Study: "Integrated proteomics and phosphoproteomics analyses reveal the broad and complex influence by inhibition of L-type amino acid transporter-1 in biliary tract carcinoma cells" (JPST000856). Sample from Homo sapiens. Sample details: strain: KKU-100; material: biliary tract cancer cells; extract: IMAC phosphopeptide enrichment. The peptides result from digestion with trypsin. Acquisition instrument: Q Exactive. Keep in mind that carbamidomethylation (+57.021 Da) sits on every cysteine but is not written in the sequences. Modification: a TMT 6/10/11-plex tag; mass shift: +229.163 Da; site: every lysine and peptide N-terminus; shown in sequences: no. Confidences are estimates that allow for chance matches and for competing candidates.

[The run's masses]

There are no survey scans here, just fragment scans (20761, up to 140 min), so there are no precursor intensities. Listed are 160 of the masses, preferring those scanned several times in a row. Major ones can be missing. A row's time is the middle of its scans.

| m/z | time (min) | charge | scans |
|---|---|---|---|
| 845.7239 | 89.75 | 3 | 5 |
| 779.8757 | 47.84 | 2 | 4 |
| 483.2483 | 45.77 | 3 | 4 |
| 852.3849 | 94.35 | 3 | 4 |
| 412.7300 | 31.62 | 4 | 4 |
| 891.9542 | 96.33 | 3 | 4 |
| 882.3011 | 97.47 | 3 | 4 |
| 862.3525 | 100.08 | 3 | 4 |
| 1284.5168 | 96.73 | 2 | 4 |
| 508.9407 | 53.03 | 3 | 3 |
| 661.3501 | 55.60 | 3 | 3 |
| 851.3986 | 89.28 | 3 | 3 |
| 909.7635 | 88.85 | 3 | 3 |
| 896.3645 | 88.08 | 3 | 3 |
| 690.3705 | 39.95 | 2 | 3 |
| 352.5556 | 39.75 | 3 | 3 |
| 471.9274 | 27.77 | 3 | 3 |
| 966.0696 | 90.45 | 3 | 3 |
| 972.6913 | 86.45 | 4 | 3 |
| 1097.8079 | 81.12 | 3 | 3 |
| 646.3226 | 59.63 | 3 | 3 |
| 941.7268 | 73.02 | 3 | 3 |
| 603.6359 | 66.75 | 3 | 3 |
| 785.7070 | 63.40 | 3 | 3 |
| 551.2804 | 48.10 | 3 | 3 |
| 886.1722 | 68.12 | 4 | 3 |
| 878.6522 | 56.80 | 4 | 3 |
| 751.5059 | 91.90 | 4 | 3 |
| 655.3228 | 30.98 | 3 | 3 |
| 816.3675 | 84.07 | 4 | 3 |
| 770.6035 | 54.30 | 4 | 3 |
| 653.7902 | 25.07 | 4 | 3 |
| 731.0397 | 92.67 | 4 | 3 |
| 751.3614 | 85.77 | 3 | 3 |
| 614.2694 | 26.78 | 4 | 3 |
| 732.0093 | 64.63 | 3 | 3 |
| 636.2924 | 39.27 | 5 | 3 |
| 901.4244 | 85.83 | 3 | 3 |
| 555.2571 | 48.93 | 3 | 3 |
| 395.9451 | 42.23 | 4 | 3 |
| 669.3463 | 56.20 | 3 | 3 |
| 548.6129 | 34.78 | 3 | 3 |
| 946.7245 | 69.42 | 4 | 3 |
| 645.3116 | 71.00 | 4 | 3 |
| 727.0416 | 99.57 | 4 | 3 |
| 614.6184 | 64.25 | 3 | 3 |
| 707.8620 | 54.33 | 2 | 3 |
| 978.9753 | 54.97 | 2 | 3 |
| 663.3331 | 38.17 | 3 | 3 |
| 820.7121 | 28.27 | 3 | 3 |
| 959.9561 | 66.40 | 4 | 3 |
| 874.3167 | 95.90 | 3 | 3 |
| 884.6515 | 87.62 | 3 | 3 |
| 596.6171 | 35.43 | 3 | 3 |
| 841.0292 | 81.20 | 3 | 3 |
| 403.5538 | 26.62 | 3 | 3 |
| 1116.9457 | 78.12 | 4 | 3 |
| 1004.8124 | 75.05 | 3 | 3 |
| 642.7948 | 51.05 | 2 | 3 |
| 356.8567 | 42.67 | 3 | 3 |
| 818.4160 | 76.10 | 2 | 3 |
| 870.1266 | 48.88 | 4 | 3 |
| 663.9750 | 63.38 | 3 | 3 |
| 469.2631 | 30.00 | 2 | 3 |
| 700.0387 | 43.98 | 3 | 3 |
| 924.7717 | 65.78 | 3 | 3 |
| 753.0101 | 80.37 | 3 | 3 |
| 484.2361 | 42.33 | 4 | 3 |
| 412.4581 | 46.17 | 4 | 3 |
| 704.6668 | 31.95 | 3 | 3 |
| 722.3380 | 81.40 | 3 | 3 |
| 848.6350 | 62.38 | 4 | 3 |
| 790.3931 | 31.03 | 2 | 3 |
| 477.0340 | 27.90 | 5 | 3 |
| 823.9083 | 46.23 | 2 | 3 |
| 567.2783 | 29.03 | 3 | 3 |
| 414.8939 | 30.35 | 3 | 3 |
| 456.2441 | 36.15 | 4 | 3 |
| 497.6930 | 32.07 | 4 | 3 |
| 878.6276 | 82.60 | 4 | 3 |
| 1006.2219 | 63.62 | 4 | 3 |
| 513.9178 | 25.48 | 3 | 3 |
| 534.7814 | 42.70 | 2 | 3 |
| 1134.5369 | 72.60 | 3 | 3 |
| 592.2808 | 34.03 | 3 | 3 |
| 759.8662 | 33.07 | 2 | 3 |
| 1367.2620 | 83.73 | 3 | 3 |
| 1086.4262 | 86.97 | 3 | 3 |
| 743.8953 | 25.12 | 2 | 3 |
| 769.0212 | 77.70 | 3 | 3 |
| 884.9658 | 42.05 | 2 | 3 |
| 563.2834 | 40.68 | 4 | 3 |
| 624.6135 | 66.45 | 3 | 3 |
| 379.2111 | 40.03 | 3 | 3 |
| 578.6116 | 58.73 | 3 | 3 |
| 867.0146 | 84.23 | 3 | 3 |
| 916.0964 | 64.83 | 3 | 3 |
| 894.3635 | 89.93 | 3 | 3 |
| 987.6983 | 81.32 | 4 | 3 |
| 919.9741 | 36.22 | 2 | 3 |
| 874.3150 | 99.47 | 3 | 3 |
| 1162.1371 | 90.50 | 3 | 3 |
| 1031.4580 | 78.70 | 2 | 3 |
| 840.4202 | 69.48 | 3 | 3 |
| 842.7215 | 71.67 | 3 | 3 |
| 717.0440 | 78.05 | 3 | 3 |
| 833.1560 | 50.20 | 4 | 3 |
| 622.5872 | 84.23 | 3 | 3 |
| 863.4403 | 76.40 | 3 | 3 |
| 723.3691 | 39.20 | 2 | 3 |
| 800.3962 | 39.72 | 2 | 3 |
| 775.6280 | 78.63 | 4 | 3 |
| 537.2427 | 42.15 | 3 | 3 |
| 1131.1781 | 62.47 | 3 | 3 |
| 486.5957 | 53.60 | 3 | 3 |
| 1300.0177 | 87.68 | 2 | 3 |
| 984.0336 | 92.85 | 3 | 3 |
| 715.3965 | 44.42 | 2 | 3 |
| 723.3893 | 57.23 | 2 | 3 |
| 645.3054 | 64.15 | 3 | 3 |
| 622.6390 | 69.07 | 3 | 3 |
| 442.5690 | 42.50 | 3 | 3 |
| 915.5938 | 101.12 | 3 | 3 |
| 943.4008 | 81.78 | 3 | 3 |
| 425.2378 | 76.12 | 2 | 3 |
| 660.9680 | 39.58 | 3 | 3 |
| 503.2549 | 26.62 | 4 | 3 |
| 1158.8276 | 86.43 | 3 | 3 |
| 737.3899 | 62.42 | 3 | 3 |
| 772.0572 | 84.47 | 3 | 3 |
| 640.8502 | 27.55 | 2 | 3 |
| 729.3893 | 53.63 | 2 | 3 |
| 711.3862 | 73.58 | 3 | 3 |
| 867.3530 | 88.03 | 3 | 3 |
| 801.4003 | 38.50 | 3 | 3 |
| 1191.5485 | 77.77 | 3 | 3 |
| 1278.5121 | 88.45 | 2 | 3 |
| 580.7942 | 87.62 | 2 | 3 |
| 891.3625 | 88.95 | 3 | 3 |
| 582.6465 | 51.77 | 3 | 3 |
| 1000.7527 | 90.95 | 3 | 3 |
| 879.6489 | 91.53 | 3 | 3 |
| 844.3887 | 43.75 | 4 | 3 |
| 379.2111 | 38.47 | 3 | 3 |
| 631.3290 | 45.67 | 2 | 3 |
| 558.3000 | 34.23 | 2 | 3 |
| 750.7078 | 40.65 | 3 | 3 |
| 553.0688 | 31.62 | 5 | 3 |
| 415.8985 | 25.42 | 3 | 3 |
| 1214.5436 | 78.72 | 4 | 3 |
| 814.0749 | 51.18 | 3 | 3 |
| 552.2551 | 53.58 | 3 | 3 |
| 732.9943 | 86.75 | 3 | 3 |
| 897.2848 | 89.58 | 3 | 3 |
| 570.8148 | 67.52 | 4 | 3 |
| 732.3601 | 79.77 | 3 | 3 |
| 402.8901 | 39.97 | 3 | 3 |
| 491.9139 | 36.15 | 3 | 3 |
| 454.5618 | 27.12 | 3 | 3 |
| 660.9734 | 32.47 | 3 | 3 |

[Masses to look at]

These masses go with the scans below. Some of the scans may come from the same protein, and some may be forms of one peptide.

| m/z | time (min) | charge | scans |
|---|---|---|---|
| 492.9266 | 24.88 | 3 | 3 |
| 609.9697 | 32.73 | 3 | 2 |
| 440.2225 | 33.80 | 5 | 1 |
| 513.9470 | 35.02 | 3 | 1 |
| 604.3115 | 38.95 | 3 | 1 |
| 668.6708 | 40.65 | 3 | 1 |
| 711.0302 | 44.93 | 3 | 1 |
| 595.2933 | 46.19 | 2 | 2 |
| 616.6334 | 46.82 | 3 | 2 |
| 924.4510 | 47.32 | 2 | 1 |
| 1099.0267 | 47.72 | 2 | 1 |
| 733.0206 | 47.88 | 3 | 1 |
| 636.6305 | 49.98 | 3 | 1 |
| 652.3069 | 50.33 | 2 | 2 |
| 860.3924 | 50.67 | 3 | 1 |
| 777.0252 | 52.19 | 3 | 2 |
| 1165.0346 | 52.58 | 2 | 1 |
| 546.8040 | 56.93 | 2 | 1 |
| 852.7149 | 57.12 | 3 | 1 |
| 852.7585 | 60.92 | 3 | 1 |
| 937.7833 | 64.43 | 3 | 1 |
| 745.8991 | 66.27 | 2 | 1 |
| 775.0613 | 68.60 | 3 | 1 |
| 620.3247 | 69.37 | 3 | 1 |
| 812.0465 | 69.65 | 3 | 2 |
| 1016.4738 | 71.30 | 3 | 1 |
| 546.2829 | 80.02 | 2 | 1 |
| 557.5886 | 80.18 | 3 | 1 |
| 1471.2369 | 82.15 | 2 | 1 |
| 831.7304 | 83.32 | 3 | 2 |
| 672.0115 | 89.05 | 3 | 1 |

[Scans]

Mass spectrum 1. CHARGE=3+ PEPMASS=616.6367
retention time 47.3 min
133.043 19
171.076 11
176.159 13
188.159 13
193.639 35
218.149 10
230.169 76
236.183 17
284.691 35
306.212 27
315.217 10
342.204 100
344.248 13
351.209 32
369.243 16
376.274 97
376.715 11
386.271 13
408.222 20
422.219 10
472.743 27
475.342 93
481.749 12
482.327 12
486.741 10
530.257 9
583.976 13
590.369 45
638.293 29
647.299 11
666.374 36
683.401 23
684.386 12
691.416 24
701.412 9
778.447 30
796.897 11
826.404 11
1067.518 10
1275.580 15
Labelled peaks:
- 133.043: immonium C(cam)
- 193.639: b1 2+
- 230.169: cleaved tag
- 284.691: b3-H3PO4 2+
- 342.204: b4-H3PO4 2+
- 376.274: y1
- 386.271: b1
- 422.219: b5-H3PO4 2+
- 475.342: y2
- 482.327: b2-NH3
- 486.741: b6-H3PO4 2+
- 530.257: b7-H3PO4 2+
- 583.976: prec-H3PO4 3+
- 590.369: y3
- 638.293: b9-H3PO4 2+
- 683.401: b4-H3PO4
- 691.416: y4
- 778.447: y5
- 1067.518: y7
- 1275.580: b9-H3PO4
First choice: RLS[Phospho]DCESTDVK
ID confidence: almost certain, 99%

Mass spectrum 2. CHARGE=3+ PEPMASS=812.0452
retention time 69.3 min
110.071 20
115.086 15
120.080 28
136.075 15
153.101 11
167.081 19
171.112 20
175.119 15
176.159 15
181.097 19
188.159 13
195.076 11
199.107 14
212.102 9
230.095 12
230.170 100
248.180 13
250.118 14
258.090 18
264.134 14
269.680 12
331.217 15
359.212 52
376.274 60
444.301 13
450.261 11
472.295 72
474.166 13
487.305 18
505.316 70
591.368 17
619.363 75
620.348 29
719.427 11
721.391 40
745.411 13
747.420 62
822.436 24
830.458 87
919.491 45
Labelled peaks:
- 120.080: immonium F
- 171.112: internal PT-CO
- 181.097: internal PT-H2O
- 199.107: internal PT
- 212.102: internal NP
- 230.095: internal PC-CO
- 230.170: cleaved tag
- 258.090: internal PC
- 331.217: a1
- 359.212: b1
- 376.274: y1
- 444.301: a2
- 472.295: b2
- 474.166: internal PCTD
- 487.305: y2-H2O
- 505.316: y2
- 591.368: a3
- 619.363: b3
- 620.348: y3
- 719.427: a4
- 721.391: y4
- 747.420: b4
- 822.436: y5
- 830.458: b5-H3PO4
- 919.491: y6
First choice: ELFQT[Phospho]PCTDNPTTDEK
ID confidence: highly likely, 95%

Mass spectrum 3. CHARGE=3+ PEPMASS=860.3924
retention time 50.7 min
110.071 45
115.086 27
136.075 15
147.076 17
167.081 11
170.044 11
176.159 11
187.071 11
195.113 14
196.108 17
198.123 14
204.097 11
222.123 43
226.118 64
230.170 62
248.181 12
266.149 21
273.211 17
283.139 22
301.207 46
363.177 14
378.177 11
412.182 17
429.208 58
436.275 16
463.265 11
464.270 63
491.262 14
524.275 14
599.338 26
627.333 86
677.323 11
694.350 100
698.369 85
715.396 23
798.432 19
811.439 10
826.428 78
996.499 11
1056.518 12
Labelled peaks:
- 110.071: immonium H
- 136.075: immonium Y
- 147.076: y1
- 187.071: y2-NH3
- 195.113: internal PP
- 198.123: internal PQ-CO
- 204.097: y2
- 226.118: internal PQ
- 230.170: cleaved tag
- 266.149: internal PPA
- 273.211: a1
- 283.139: internal PQG
- 301.207: b1
- 363.177: internal PQH
- 412.182: y4-NH3
- 429.208: y4
- 436.275: a2
- 464.270: b2
- 491.262: internal PPAPQ
- 599.338: a3
- 627.333: b3
- 677.323: y7-NH3
- 694.350: y7
- 698.369: b4
- 798.432: a5
- 826.428: b5
- 996.499: b7-H3PO4
- 1056.518: y10
First choice: AYYAQTS[Phospho]PQGM[Oxidation]PQHPPAPQGQ
ID confidence: highly likely, 85%
Other contenders: AYYAQT[Phospho]SPQGM[Oxidation]PQHPPAPQGQ (less likely, 15%)

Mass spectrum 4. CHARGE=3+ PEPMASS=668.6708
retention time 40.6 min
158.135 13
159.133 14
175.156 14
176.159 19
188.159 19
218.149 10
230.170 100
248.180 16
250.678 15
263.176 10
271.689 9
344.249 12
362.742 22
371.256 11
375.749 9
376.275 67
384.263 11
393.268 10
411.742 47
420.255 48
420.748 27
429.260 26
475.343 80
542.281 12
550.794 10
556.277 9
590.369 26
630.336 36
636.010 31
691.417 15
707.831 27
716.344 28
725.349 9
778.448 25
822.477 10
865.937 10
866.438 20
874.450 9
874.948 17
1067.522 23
Compared with scan 1, the neutral mass is about 156.10 Da heavier. Recurring here: scan 1's y1, y2, y3, y4, y5 and y7. Moved by the same mass, divided by the ion's charge: that scan's b1 2+ to 271.689 (b2 2+ here).
Labelled peaks:
- 230.170: cleaved tag
- 263.176: b2-NH3 2+
- 271.689: b2 2+
- 362.742: b4-H3PO4 2+
- 376.275: y1
- 420.255: b5-H3PO4 2+
- 475.343: y2
- 590.369: y3
- 636.010: prec-H3PO4 3+
- 691.417: y4
- 716.344: b10-H3PO4 2+
- 778.448: y5
- 1067.522: y7
First choice: RRLS[Phospho]DCESTDVK
ID confidence: almost certain, 98%

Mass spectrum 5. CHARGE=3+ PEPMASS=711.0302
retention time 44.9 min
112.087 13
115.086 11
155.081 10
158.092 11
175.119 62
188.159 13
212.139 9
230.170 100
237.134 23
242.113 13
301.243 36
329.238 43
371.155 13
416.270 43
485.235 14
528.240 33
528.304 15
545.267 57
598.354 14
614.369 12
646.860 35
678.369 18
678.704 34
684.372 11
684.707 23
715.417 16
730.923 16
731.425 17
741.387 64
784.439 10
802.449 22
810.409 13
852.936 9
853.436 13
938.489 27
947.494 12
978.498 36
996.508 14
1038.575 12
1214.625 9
Labelled peaks:
- 112.087: immonium R-NH3
- 155.081: internal PG
- 158.092: y1-NH3
- 175.119: y1
- 230.170: cleaved tag
- 242.113: internal PGS
- 301.243: a1
- 329.238: b1
- 371.155: internal PGSE
- 416.270: b2
- 528.240: y5-NH3
- 528.304: b8 2+
- 545.267: y5
- 614.369: b4
- 646.860: b11-H3PO4 2+
- 678.369: prec-H3PO4 3+
- 678.704: prec-H3PO4 3+ iso1
- 715.417: b5
- 741.387: y7
- 784.439: b6-H2O
- 802.449: b6
- 810.409: y8-H3PO4
- 852.936: y17-H3PO4 2+
- 853.436: y17-H3PO4 2+ iso1
- 978.498: y10-H3PO4
- 1038.575: b8-NH3
First choice: VSPTTSPRPAS[Phospho]PVPGSER
ID confidence: almost certain, 99%

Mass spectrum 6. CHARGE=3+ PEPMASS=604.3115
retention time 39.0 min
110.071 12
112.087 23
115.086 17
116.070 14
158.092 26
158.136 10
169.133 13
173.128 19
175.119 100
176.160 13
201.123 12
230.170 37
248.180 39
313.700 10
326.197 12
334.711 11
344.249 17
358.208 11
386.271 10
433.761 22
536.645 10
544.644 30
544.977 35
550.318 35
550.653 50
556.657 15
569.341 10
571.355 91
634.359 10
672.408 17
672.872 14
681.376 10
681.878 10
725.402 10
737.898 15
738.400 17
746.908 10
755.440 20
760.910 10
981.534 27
Labelled peaks:
- 112.087: immonium R-NH3
- 158.092: y1-NH3
- 175.119: y1
- 230.170: cleaved tag
- 334.711: b4-H3PO4 2+
- 358.208: y3-NH3
- 386.271: b1
- 571.355: y5
- 672.408: y6
- 755.440: y7-CH4SO
- 981.534: y9-CH4SO
First choice: RGS[Phospho]RPEM[Oxidation]TPVSLR
ID confidence: more likely than not, 80%
Other contenders: RGSRPEM[Oxidation]T[Phospho]PVSLR (less likely, 10%)

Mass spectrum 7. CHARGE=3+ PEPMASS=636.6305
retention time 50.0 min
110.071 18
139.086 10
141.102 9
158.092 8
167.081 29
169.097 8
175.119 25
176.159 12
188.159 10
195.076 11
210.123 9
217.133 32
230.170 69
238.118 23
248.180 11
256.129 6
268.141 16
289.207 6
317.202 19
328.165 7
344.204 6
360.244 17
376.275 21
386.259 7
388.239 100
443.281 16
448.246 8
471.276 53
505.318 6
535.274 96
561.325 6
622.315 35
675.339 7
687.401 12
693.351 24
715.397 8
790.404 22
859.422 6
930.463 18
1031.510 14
Labelled peaks:
- 141.102: internal PA-CO
- 158.092: y1-NH3
- 169.097: internal PA
- 175.119: y1
- 230.170: cleaved tag
- 238.118: internal PAS-H2O
- 256.129: internal PAS
- 289.207: a1
- 317.202: b1
- 360.244: a2
- 388.239: b2
- 448.246: y4
- 471.276: b3-CH4SO
- 535.274: b3
- 622.315: y6
- 675.339: y7-H2O
- 693.351: y7
- 715.397: b5-CH4SO
- 790.404: y8
- 859.422: y9-H3PO4
- 930.463: y10-H3PO4
- 1031.510: y11-H3PO4
First choice: SAM[Oxidation]PFTAS[Phospho]PASSTTAR
ID confidence: almost certain, 98%

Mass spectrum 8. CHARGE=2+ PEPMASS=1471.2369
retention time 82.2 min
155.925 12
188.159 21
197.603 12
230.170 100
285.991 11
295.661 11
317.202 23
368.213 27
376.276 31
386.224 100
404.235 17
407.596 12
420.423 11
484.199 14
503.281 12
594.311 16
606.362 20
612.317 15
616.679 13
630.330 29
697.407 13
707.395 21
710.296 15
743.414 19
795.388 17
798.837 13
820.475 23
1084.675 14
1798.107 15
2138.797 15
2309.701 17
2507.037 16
Labelled peaks:
- 230.170: cleaved tag
- 317.202: b1
- 376.276: y1
- 386.224: b2-H2O
- 404.235: b2
- 606.362: y3
- 612.317: b4-H2O
- 630.330: b4
- 743.414: b5
First choice: SSPELLPSGVTDENEVTT[Phospho]AVTEK
ID confidence: less likely, 25%
Other contenders: SSPELLPS[Phospho]GVTDENEVTTAVTEK (less likely, 20%); SSPELLPSGVTDENEVT[Phospho]TAVTEK (less likely, 20%); SSPELLPSGVT[Phospho]DENEVTTAVTEK (less likely, 15%); none of these (less likely, 20%)

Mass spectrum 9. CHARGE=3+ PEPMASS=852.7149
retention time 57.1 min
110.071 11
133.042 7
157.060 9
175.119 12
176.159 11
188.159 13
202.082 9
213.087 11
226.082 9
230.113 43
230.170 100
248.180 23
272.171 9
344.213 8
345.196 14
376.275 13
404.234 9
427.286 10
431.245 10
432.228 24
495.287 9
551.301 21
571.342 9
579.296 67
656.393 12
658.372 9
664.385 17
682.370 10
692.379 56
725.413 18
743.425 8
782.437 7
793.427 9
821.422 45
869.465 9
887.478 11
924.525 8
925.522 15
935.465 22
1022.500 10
Labelled peaks:
- 133.042: immonium C(cam)
- 202.082: internal NS
- 213.087: y2-NH3
- 230.113: y2
- 230.170: cleaved tag
- 345.196: b1
- 404.234: a2
- 432.228: b2
- 551.301: a3
- 579.296: b3
- 656.393: y4-H3PO4
- 664.385: a4
- 692.379: b4
- 743.425: y5-H3PO4
- 793.427: a5
- 821.422: b5
- 887.478: y7-H3PO4
- 935.465: b6
- 1022.500: b7
First choice: DSFIENSSSNCTSGSS[Phospho]KPN
ID confidence: more likely than not, 70%
Other contenders: DSFIENSSSNCTSGS[Phospho]SKPN (less likely, 20%)

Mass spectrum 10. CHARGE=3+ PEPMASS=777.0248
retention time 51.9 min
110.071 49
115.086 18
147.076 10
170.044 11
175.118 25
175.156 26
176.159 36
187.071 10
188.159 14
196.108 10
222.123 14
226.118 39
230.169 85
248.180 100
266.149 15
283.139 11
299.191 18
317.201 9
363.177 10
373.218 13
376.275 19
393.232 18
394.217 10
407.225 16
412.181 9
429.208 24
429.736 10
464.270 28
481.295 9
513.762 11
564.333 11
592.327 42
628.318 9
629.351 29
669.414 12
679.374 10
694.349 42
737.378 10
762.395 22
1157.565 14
Relative to scan 3, this peptide measures about 250.10 Da lighter. Shared peaks include scan 3's y1, y4 and y7.
Labelled peaks:
- 110.071: immonium H
- 147.076: y1
- 187.071: y2-NH3
- 230.169: cleaved tag
- 266.149: internal PPA
- 283.139: internal PQG
- 363.177: internal PQH
- 393.232: b1
- 412.181: y4-NH3
- 429.208: y4
- 464.270: b2
- 564.333: a3
- 592.327: b3
- 628.318: internal PQHPPA
- 694.349: y7
- 762.395: b5-H3PO4
First choice: YAQTS[Phospho]PQGMPQHPPAPQGQ
ID confidence: more likely than not, 75%
Other contenders: YAQT[Phospho]SPQGMPQHPPAPQGQ (less likely, 15%)

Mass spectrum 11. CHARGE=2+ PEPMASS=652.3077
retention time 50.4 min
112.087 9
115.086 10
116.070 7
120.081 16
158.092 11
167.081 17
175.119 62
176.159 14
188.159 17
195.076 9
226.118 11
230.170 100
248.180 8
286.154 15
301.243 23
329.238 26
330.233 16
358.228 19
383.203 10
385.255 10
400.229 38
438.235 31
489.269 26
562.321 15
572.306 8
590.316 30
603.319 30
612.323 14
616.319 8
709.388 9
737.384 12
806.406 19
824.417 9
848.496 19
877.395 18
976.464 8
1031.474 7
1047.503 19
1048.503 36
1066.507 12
Labelled peaks:
- 112.087: immonium R-NH3
- 120.081: immonium F
- 158.092: y1-NH3
- 175.119: y1
- 226.118: internal PQ
- 230.170: cleaved tag
- 286.154: y2-NH3
- 301.243: a1
- 329.238: b1
- 383.203: y3-NH3
- 400.229: y3
- 489.269: b2
- 562.321: a3
- 572.306: b3-H2O
- 590.316: b3
- 603.319: prec-H3PO4 2+
- 616.319: y5-H3PO4
- 709.388: a4
- 737.384: b4
- 806.406: b5-H3PO4
- 877.395: y7-H3PO4
First choice: VCTFS[Phospho]PQR
ID confidence: almost certain, 99%

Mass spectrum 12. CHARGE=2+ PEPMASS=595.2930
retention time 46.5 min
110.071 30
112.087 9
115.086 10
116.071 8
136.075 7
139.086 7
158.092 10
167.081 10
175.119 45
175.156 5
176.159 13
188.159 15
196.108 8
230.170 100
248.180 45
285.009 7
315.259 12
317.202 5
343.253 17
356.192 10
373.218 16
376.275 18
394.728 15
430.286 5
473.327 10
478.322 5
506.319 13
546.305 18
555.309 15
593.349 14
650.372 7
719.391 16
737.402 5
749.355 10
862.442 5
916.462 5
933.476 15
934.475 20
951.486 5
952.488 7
Labelled peaks:
- 112.087: immonium R-NH3
- 136.075: immonium Y
- 158.092: y1-NH3
- 175.119: y1
- 230.170: cleaved tag
- 315.259: a1
- 343.253: b1
- 356.192: y3-NH3
- 373.218: y3
- 478.322: a2
- 506.319: b2
- 546.305: prec-H3PO4 2+
- 593.349: b3
- 650.372: b4
- 719.391: b5-H3PO4
- 749.355: y7-H3PO4
First choice: LYSGS[Phospho]PTR
ID confidence: almost certain, 98%

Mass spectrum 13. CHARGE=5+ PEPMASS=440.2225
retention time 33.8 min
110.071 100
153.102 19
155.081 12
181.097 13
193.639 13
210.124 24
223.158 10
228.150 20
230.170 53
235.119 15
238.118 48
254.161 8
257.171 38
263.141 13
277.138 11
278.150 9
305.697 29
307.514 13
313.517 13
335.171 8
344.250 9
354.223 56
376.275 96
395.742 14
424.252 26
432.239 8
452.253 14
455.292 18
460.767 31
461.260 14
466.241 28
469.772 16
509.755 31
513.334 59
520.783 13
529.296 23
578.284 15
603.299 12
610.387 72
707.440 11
Labelled peaks:
- 110.071: immonium H
- 155.081: internal PG
- 193.639: b1 2+
- 228.150: b2-H3PO4 2+
- 230.170: cleaved tag
- 235.119: internal HP
- 254.161: internal PR
- 257.171: y2 2+
- 277.138: b2 2+
- 305.697: y3 2+
- 354.223: y4 2+
- 376.275: y1
- 395.742: y5-H3PO4 2+
- 424.252: y6-H3PO4 2+
- 455.292: b2-H3PO4
- 460.767: b6-H3PO4 2+
- 466.241: internal PRPD
- 509.755: b6 2+
- 513.334: y2
- 529.296: b7-H3PO4 2+
- 578.284: b7 2+
- 603.299: internal PRPDH
- 610.387: y3
- 707.440: y4
First choice: RS[Phospho]PRPDHPGT[Phospho]PPHK
ID confidence: almost certain, 99%

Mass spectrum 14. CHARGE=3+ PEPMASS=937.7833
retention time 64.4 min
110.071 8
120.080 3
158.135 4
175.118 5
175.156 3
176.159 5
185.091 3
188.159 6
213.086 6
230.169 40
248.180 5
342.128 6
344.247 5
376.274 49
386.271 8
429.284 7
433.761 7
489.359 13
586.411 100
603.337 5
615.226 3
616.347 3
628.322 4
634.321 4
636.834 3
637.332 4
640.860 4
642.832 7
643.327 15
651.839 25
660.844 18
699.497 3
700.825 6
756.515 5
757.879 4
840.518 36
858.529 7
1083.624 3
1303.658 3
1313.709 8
Labelled peaks:
- 120.080: immonium F
- 185.091: internal DP-CO
- 213.086: internal DP
- 230.169: cleaved tag
- 342.128: internal PDE
- 376.274: y1
- 386.271: b1
- 489.359: y2
- 586.411: y3
- 603.337: b9-H3PO4 2+
- 660.844: b10-H3PO4 2+
- 699.497: y4
- 700.825: b10-H2O 2+
- 756.515: y5
- 1083.624: y8-H3PO4
First choice: RVSRSSFSS[Phospho]DPDES[Phospho]EGIPLK
ID confidence: less likely, 20%
Other contenders: RVSRSSFS[Phospho]S[Phospho]DPDESEGIPLK (less likely, 10%); RVSRSSFS[Phospho]SDPDES[Phospho]EGIPLK (less likely, 5%); RVS[Phospho]RSSFSS[Phospho]DPDESEGIPLK (less likely, 5%); none of these (about even, 60%)

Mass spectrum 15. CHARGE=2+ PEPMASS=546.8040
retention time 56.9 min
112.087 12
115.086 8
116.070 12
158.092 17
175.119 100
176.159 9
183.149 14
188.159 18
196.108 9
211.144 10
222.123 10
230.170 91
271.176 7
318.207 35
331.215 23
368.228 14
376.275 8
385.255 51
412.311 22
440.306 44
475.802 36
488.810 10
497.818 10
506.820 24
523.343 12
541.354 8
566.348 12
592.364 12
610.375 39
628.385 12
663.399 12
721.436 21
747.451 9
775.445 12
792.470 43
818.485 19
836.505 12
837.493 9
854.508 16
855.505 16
Labelled peaks:
- 112.087: immonium R-NH3
- 158.092: y1-NH3
- 175.119: y1
- 230.170: cleaved tag
- 271.176: y2-NH3
- 368.228: y3-NH3
- 385.255: y3
- 412.311: a2
- 440.306: b2
- 497.818: prec-H3PO4 2+
- 523.343: b3-H2O
- 541.354: b3
- 610.375: b4-H3PO4
First choice: PLTS[Phospho]PLR
ID confidence: about even, 60%
Other contenders: none of these (about even, 40%)

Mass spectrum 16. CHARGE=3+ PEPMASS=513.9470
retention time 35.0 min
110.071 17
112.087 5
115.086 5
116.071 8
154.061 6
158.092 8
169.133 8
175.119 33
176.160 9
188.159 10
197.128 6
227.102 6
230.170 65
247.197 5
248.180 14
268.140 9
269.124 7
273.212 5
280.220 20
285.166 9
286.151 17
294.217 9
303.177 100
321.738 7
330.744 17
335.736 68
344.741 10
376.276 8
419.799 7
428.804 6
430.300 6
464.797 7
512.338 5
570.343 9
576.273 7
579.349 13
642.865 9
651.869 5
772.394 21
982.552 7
Labelled peaks:
- 112.087: immonium R-NH3
- 158.092: y1-NH3
- 169.133: internal PV-CO
- 175.119: y1
- 197.128: internal PV
- 230.170: cleaved tag
- 285.166: y2-H2O
- 286.151: y2-NH3
- 294.217: b1 2+
- 303.177: y2
- 335.736: b2-H3PO4 2+
- 570.343: b7-H3PO4 2+
- 576.273: y5
- 772.394: y7
First choice: KT[Phospho]PVASDQR
ID confidence: almost certain, 99%

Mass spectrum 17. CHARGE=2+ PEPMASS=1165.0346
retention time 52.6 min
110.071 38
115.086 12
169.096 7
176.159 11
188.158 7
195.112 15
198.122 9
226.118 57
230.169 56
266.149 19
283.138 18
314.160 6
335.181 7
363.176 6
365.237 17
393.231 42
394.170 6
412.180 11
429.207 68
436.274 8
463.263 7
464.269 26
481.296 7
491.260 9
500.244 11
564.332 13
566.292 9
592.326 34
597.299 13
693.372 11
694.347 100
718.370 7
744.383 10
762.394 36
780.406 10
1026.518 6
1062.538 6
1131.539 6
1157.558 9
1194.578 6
Labelled peaks:
- 110.071: immonium H
- 169.096: internal PA
- 195.112: internal PP
- 198.122: internal PQ-CO
- 226.118: internal PQ
- 230.169: cleaved tag
- 266.149: internal PPA
- 283.138: internal PQG
- 363.176: internal PQH
- 365.237: a1
- 393.231: b1
- 412.180: y4-NH3
- 429.207: y4
- 436.274: a2
- 464.269: b2
- 491.260: internal PPAPQ
- 500.244: y5
- 564.332: a3
- 592.326: b3
- 597.299: y6
- 693.372: b4
- 694.347: y7
- 762.394: b5-H3PO4
First choice: YAQTS[Phospho]PQGMPQHPPAPQGQ
ID confidence: almost certain, 98%

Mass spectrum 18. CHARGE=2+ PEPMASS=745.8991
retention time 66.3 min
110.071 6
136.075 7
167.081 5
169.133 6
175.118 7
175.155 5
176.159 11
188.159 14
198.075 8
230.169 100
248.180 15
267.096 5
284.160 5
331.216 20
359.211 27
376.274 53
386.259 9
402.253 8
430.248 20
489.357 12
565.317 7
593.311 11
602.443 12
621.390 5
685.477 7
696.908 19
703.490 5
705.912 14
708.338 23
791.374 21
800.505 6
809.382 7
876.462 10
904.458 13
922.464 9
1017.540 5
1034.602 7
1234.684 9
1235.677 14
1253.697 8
Labelled peaks:
- 136.075: immonium Y
- 230.169: cleaved tag
- 331.216: a1
- 359.211: b1
- 376.274: y1
- 402.253: a2
- 430.248: b2
- 489.357: y2
- 565.317: a3
- 593.311: b3
- 602.443: y3
- 685.477: y4-H3PO4
- 696.908: prec-H3PO4 2+
- 708.338: b4
- 791.374: b5-H3PO4
- 800.505: y5-H3PO4
- 904.458: b6-H3PO4
- 1017.540: b7-H3PO4
- 1034.602: y7-H3PO4
First choice: EAYDT[Phospho]LIK
ID confidence: almost certain, 99%

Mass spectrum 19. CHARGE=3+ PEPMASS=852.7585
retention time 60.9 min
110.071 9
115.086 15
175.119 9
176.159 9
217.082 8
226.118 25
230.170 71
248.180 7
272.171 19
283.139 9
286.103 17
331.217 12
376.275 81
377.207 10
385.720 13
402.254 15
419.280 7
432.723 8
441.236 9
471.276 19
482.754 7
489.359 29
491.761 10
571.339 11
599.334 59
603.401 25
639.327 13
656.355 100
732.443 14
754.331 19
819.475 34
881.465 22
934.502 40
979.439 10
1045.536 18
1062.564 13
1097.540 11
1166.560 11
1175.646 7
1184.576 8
Labelled peaks:
- 217.082: internal TD
- 226.118: internal PQ
- 230.170: cleaved tag
- 283.139: internal QGP
- 331.217: b1
- 376.275: y1
- 402.254: b2
- 471.276: b3-H3PO4
- 489.359: y2
- 599.334: b4-H3PO4
- 603.401: y3
- 656.355: b5-H3PO4
- 732.443: y4
- 754.331: b5
- 819.475: y5
- 881.465: b7-H3PO4
- 979.439: b7
- 1097.540: b9-H3PO4
- 1184.576: b10-H3PO4
First choice: TAS[Phospho]QGPQTDSVIQNSENIK with an M+1 precursor
ID confidence: almost certain, 98%

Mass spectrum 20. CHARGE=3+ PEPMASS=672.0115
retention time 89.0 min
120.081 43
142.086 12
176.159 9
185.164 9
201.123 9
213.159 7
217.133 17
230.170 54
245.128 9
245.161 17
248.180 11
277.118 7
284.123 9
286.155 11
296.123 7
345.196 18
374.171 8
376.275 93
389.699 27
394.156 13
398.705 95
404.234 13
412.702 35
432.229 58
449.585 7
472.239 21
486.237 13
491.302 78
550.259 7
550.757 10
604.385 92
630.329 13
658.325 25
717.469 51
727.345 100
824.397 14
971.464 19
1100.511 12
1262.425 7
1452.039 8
Labelled peaks:
- 120.081: immonium F
- 185.164: internal VI-CO
- 213.159: internal VI
- 217.133: internal PF-CO
- 230.170: cleaved tag
- 245.128: internal PF
- 277.118: internal FE
- 345.196: b1
- 374.171: internal PFE
- 376.275: y1
- 404.234: a2
- 432.229: b2
- 491.302: y2
- 604.385: y3
- 630.329: a4
- 658.325: b4
- 717.469: y4
- 727.345: b5-H3PO4
- 824.397: b6-H3PO4
- 971.464: b7-H3PO4
- 1100.511: b8-H3PO4
First choice: DSPES[Phospho]PFEVIIDK
ID confidence: almost certain, 99%

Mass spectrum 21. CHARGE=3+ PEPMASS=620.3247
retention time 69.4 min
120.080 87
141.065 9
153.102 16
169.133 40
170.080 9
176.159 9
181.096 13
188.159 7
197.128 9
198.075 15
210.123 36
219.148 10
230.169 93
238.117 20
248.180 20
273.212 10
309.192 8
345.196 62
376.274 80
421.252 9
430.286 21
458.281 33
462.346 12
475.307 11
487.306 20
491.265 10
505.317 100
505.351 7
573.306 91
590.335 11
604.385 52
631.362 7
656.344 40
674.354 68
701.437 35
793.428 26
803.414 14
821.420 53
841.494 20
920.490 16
Labelled peaks:
- 120.080: immonium F
- 169.133: internal PV-CO
- 197.128: internal PV
- 230.169: cleaved tag
- 345.196: b1
- 376.274: y1
- 421.252: y6-H2O 2+
- 430.286: a2
- 458.281: b2
- 487.306: y2-H2O
- 505.317: y2
- 573.306: b3
- 604.385: y3
- 656.344: b4-H3PO4
- 701.437: y4
- 803.414: b5-H3PO4
- 841.494: y6-H2O
First choice: DIN[Deamidated]T[Phospho]FVGTPVEK
ID confidence: more likely than not, 80%
Other contenders: none of these (less likely, 20%)

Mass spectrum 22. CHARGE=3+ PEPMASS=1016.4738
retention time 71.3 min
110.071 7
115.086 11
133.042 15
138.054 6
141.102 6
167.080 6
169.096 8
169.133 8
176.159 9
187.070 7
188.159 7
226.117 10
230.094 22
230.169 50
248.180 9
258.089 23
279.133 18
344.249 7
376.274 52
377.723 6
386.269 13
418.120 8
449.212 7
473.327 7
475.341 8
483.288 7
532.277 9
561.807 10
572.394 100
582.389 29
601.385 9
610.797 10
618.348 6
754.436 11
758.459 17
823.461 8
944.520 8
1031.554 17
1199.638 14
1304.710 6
Labelled peaks:
- 133.042: immonium C(cam)
- 141.102: internal PA-CO
- 169.096: internal PA
- 187.070: internal GE
- 230.094: internal CP-CO
- 230.169: cleaved tag
- 258.089: internal CP
- 376.274: y1
- 377.723: b5-H3PO4 2+
- 386.269: b1
- 418.120: internal CPC
- 475.341: y2
- 572.394: y3
- 582.389: b3-H3PO4
- 610.797: b9-H3PO4 2+
- 754.436: b5-H3PO4
- 758.459: y5
- 944.520: y7
- 1031.554: y8
- 1199.638: y10
First choice: RLT[Phospho]GDS[Phospho]GIELCPCPASGEGEPVK
ID confidence: almost certain, 99%

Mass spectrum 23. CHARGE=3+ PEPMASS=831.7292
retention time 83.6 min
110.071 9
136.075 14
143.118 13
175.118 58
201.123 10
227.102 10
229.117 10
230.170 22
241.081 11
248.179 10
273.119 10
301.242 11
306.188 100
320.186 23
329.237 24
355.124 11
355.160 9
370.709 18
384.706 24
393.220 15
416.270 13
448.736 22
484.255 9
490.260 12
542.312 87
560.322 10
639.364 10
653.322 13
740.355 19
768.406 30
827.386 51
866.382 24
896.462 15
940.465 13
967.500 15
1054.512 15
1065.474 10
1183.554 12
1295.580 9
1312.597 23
Labelled peaks: no assignments
First choice: none found

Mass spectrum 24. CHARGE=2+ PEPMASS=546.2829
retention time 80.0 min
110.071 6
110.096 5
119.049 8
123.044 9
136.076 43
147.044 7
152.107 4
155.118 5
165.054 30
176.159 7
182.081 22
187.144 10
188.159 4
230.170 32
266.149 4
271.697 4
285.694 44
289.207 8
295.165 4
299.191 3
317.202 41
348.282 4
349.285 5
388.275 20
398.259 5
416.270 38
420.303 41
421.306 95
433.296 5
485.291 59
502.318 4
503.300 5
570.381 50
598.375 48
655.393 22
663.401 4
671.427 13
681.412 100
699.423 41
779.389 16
Labelled peaks:
- 136.076: immonium Y
- 182.081: y1
- 230.170: cleaved tag
- 289.207: a1
- 295.165: y2
- 317.202: b1
- 388.275: a2
- 398.259: b2-H2O
- 416.270: b2
- 485.291: b3-H3PO4
- 598.375: b4-H3PO4
- 699.423: b5-H3PO4
- 779.389: b5-H2O
First choice: SVS[Phospho]LTIY
ID confidence: more likely than not, 75%
Other contenders: SVSLT[Phospho]IY (less likely, 25%)

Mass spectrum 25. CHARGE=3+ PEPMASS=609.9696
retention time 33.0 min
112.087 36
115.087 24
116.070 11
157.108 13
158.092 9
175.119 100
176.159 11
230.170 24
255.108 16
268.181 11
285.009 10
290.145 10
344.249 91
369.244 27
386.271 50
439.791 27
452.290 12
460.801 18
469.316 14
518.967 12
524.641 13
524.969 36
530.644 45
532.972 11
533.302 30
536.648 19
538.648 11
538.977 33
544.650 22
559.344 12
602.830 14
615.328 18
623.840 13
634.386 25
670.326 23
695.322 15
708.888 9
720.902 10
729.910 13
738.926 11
Labelled peaks:
- 112.087: immonium R-NH3
- 157.108: y1-H2O
- 158.092: y1-NH3
- 175.119: y1
- 230.170: cleaved tag
- 290.145: y2
- 386.271: b1
- 452.290: b6-NH3 2+
- 460.801: b6 2+
- 559.344: b8-H3PO4 2+
- 634.386: b4-NH3
- 720.902: b10-H3PO4 2+
First choice: RPPALRS[Phospho]QS[Phospho]RDR
ID confidence: highly likely, 85%
Other contenders: none of these (less likely, 15%)

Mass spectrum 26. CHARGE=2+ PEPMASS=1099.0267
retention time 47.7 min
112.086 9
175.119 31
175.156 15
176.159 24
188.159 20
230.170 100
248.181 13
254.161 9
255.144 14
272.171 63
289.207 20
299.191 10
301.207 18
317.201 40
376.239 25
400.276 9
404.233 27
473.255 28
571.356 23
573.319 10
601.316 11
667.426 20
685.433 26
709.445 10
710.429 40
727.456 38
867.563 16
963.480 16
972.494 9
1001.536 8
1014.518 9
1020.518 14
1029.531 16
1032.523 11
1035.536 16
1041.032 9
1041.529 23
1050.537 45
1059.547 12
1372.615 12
Labelled peaks:
- 112.086: immonium R-NH3
- 175.119: y1
- 230.170: cleaved tag
- 254.161: y2-H2O
- 255.144: y2-NH3
- 272.171: y2
- 289.207: a1
- 317.201: b1
- 376.239: a2
- 404.233: b2
- 473.255: b3-H2O
- 601.316: b4-H2O
- 709.445: y6-H2O
- 710.429: y6-NH3
- 727.456: y6
- 1372.615: b13-H3PO4
First choice: SSSQSGSGPSS[Phospho]PDSVLRPR
ID confidence: less likely, 35%
Other contenders: SSS[Phospho]QSGSGPSSPDSVLRPR (less likely, 25%); SSSQS[Phospho]GSGPSSPDSVLRPR (less likely, 10%); SSSQSGSGPS[Phospho]SPDSVLRPR (less likely, 10%); none of these (less likely, 20%)

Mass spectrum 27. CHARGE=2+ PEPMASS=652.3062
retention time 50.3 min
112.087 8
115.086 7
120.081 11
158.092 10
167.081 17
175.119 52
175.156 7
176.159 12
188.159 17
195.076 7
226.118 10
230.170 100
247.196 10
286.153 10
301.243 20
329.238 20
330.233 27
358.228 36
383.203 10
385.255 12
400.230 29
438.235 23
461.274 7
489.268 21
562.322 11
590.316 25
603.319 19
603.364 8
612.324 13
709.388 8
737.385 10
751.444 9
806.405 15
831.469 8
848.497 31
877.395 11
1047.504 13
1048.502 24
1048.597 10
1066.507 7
The same precursor as scan 11 and at about the same time. The peaks in common include that scan's b1, b2, b3, b4, y1 and y3.
Labelled peaks:
- 112.087: immonium R-NH3
- 120.081: immonium F
- 158.092: y1-NH3
- 175.119: y1
- 226.118: internal PQ
- 230.170: cleaved tag
- 286.153: y2-NH3
- 301.243: a1
- 329.238: b1
- 383.203: y3-NH3
- 400.230: y3
- 461.274: a2
- 489.268: b2
- 562.322: a3
- 590.316: b3
- 603.319: prec-H3PO4 2+
- 709.388: a4
- 737.385: b4
- 806.405: b5-H3PO4
- 877.395: y7-H3PO4
First choice: VCTFS[Phospho]PQR
ID confidence: almost certain, 99%

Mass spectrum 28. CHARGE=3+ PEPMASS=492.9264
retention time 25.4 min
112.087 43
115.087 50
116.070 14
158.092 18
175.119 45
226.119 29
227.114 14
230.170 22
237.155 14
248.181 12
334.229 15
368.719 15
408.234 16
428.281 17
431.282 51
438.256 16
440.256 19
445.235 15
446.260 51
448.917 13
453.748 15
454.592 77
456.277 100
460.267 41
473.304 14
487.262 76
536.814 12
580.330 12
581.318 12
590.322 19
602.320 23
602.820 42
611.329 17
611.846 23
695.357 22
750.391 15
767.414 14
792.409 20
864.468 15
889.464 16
Labelled peaks:
- 112.087: immonium R-NH3
- 158.092: y1-NH3
- 175.119: y1
- 230.170: cleaved tag
- 237.155: b2 2+
- 368.719: b5-H3PO4 2+
- 453.748: y8-H3PO4 2+
- 456.277: b2-NH3
- 460.267: prec-H3PO4 3+
- 473.304: b2
- 487.262: y4
First choice: SRPPS[Phospho]RPQSR
ID confidence: more likely than not, 70%
Other contenders: none of these (less likely, 30%)

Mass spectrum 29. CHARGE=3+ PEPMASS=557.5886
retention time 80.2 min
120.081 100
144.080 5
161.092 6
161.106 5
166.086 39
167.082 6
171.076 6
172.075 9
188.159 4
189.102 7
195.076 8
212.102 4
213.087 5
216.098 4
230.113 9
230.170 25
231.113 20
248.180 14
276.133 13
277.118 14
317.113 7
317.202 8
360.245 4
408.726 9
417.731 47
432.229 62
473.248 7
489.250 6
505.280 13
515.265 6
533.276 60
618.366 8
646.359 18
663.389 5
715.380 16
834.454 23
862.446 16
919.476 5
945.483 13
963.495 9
Labelled peaks:
- 120.081: immonium F
- 166.086: y1
- 212.102: internal TQ-H2O
- 216.098: internal SQ
- 230.113: internal TQ
- 230.170: cleaved tag
- 276.133: y2-H2O
- 277.118: y2-NH3
- 317.202: b1
- 432.229: b2
- 505.280: a3
- 515.265: b3-H2O
- 533.276: b3
- 618.366: a4
- 646.359: b4
- 715.380: b5-H3PO4
- 862.446: b6-H3PO4
- 963.495: b7-H3PO4
First choice: SDTIS[Phospho]FTQTSQF
ID confidence: more likely than not, 75%
Other contenders: SDTISFT[Phospho]QTSQF (less likely, 10%); SDTISFTQT[Phospho]SQF (less likely, 5%); SDTISFTQTS[Phospho]QF (less likely, 5%)

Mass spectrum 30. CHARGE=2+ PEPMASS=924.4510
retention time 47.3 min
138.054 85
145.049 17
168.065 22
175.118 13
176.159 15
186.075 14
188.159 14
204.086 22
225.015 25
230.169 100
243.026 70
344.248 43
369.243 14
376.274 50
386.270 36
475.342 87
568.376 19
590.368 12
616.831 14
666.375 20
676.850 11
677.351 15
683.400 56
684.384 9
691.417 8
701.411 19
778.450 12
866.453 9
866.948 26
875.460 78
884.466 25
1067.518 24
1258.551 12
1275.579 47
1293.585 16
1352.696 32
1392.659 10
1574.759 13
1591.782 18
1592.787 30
Same neutral mass as scan 1, at another charge and at about the same time. Shared peaks include scan 1's b1, y1, y2, y3, y4, y5 and y7.
Labelled peaks:
- 230.169: cleaved tag
- 376.274: y1
- 386.270: b1
- 475.342: y2
- 568.376: b3-H3PO4
- 590.368: y3
- 683.400: b4-H3PO4
- 691.417: y4
- 778.450: y5
- 875.460: prec-H3PO4 2+
- 1067.518: y7
- 1275.579: b9-H3PO4
First choice: RLS[Phospho]DCESTDVK
ID confidence: highly likely, 90%
Other contenders: RLSDCES[Phospho]TDVK (less likely, 5%)

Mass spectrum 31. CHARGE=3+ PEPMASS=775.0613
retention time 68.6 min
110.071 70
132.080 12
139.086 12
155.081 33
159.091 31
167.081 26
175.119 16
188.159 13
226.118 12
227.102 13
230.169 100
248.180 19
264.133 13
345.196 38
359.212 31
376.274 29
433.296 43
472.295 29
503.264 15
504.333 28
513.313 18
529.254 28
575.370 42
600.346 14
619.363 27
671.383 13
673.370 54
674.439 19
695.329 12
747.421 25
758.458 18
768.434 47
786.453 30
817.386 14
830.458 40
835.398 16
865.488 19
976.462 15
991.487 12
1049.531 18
Labelled peaks:
- 110.071: immonium H
- 230.169: cleaved tag
- 359.212: b1
- 376.274: y1
- 433.296: y2
- 472.295: b2
- 504.333: y3
- 575.370: y4
- 619.363: b3
- 674.439: y5
- 747.421: b4
- 830.458: b5-H3PO4
First choice: ELFQT[Phospho]PGHTEEAVAAGK
ID confidence: highly likely, 90%
Other contenders: ELFQTPGHT[Phospho]EEAVAAGK (less likely, 10%)

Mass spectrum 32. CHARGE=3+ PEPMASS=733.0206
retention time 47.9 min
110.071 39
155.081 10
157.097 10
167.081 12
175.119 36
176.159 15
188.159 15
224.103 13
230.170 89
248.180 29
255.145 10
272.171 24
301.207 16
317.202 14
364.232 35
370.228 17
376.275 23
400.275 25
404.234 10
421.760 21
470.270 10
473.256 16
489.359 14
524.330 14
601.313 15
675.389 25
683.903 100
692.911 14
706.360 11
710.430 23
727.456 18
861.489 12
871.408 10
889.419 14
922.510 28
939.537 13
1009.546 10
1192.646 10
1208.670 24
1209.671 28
Labelled peaks:
- 175.119: y1
- 230.170: cleaved tag
- 255.145: y2-NH3
- 272.171: y2
- 317.202: b1
- 364.232: y6 2+
- 404.234: b2
- 470.270: y8 2+
- 473.256: b3-H3PO4
- 524.330: y4-NH3
- 601.313: b4-H3PO4
- 706.360: y14 2+
- 710.430: y6-NH3
- 727.456: y6
- 889.419: b8-H3PO4
- 922.510: y8-NH3
- 939.537: y8
- 1009.546: y9-NH3
- 1192.646: y11-H2O
First choice: SSS[Phospho]QSGSGPSSPDSVLRPR
ID confidence: less likely, 35%
Other contenders: SSSQSGSGPSS[Phospho]PDSVLRPR (less likely, 20%); SSSQS[Phospho]GSGPSSPDSVLRPR (less likely, 15%); SSSQSGS[Phospho]GPSSPDSVLRPR (less likely, 15%)

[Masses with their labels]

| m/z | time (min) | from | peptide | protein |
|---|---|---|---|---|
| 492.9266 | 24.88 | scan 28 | SRPPS[Phospho]RPQSR (uncertain) | KMT2D, if the peptide is right |
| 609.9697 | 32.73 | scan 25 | RPPALRS[Phospho]QS[Phospho]RDR | GAS2L1 |
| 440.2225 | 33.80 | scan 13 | RS[Phospho]PRPDHPGT[Phospho]PPHK | WEE1 |
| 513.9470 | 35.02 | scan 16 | KT[Phospho]PVASDQR | MKI67 |
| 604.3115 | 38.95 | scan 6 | RGS[Phospho]RPEM[Oxidation]TPVSLR (site uncertain) | GAS2L1 |
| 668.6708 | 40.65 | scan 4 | RRLS[Phospho]DCESTDVK | SETX |
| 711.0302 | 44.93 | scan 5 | VSPTTSPRPAS[Phospho]PVPGSER | GAS2L1 |
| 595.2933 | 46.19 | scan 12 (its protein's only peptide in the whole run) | LYSGS[Phospho]PTR | WDR59 (rests on one peptide) |
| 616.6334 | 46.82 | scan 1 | RLS[Phospho]DCESTDVK | SETX |
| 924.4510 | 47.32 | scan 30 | RLS[Phospho]DCESTDVK (site uncertain) | SETX |
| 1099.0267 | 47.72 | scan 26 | SSSQSGSGPSS[Phospho]PDSVLRPR (only a guess) | LRCH4, if the peptide is right |
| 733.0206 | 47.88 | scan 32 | SSS[Phospho]QSGSGPSSPDSVLRPR (site uncertain) | LRCH4 |
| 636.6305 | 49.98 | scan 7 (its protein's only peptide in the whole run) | SAM[Oxidation]PFTAS[Phospho]PASSTTAR | PDLIM1 (rests on one peptide) |
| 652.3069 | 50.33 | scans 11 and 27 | VCTFS[Phospho]PQR | GAS2L1 |
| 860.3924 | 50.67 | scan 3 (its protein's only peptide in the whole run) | AYYAQTS[Phospho]PQGM[Oxidation]PQHPPAPQGQ (site uncertain) | FUBP1 (rests on one peptide) |
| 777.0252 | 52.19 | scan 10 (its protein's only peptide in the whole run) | YAQTS[Phospho]PQGMPQHPPAPQGQ (site uncertain) | FUBP1 (rests on one peptide) |
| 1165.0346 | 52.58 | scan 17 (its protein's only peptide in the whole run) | YAQTS[Phospho]PQGMPQHPPAPQGQ | FUBP1 (rests on one peptide) |
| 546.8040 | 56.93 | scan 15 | PLTS[Phospho]PLR (uncertain) | - |
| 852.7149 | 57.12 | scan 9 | DSFIENSSSNCTSGSS[Phospho]KPN (site uncertain) | ATXN2 |
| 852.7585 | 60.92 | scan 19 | TAS[Phospho]QGPQTDSVIQNSENIK with an M+1 precursor | ARHGEF12 |
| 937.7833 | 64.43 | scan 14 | RVSRSSFSS[Phospho]DPDES[Phospho]EGIPLK (only a guess) | a variant or close relative of MKI67, if the peptide is right |
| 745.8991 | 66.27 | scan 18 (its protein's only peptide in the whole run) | EAYDT[Phospho]LIK | FAS (rests on one peptide) |
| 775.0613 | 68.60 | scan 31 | ELFQT[Phospho]PGHTEEAVAAGK (site uncertain) | MKI67 |
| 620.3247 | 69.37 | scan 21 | DIN[Deamidated]T[Phospho]FVGTPVEK (uncertain) | MKI67, if the peptide is right |
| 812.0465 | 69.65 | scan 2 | ELFQT[Phospho]PCTDNPTTDEK | MKI67 |
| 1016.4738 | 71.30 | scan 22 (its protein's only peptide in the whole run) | RLT[Phospho]GDS[Phospho]GIELCPCPASGEGEPVK | WBP1 (rests on one peptide) |
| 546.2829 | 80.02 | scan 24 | SVS[Phospho]LTIY (site uncertain) | WEE1 |
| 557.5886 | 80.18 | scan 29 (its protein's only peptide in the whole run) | SDTIS[Phospho]FTQTSQF (site uncertain) | SLC1A1 (rests on one peptide) |
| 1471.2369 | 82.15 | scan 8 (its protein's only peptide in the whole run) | SSPELLPSGVTDENEVTT[Phospho]AVTEK (only a guess) | EPS15, if the peptide is right (rests on one peptide) |
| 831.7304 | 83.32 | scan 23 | not assigned | - |
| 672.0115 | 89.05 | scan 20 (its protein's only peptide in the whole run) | DSPES[Phospho]PFEVIIDK | RTN3 (rests on one peptide) |

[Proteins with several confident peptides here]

- Scans 1, 4 and 30: 2 peptides of Probable helicase senataxin (SETX, Q7Z333). These scans cover residues 1363-1374 of its 2677 residues.
- Scans 2, 16 and 31: 3 peptides of Proliferation marker protein Ki-67 (MKI67, P46013). These scans cover residues 587-595, 1351-1367 and 1837-1852 of its 3256 residues. Scans 14 and 21 may belong here too.
- Scans 3, 10 and 17: 2 peptides of Far upstream element-binding protein 1 (FUBP1, Q96AE4). These scans cover residues 624-644 of its 644 residues.
- Scans 5, 6, 11, 25 and 27: 4 peptides of GAS2-like protein 1 (GAS2L1, Q99501). These scans cover residues 288-326 and 397-408 of its 681 residues.
- Scans 13 and 24: 2 peptides of Wee1-like protein kinase (WEE1, P30291). These scans cover residues 164-177 and 640-646 of its 646 residues.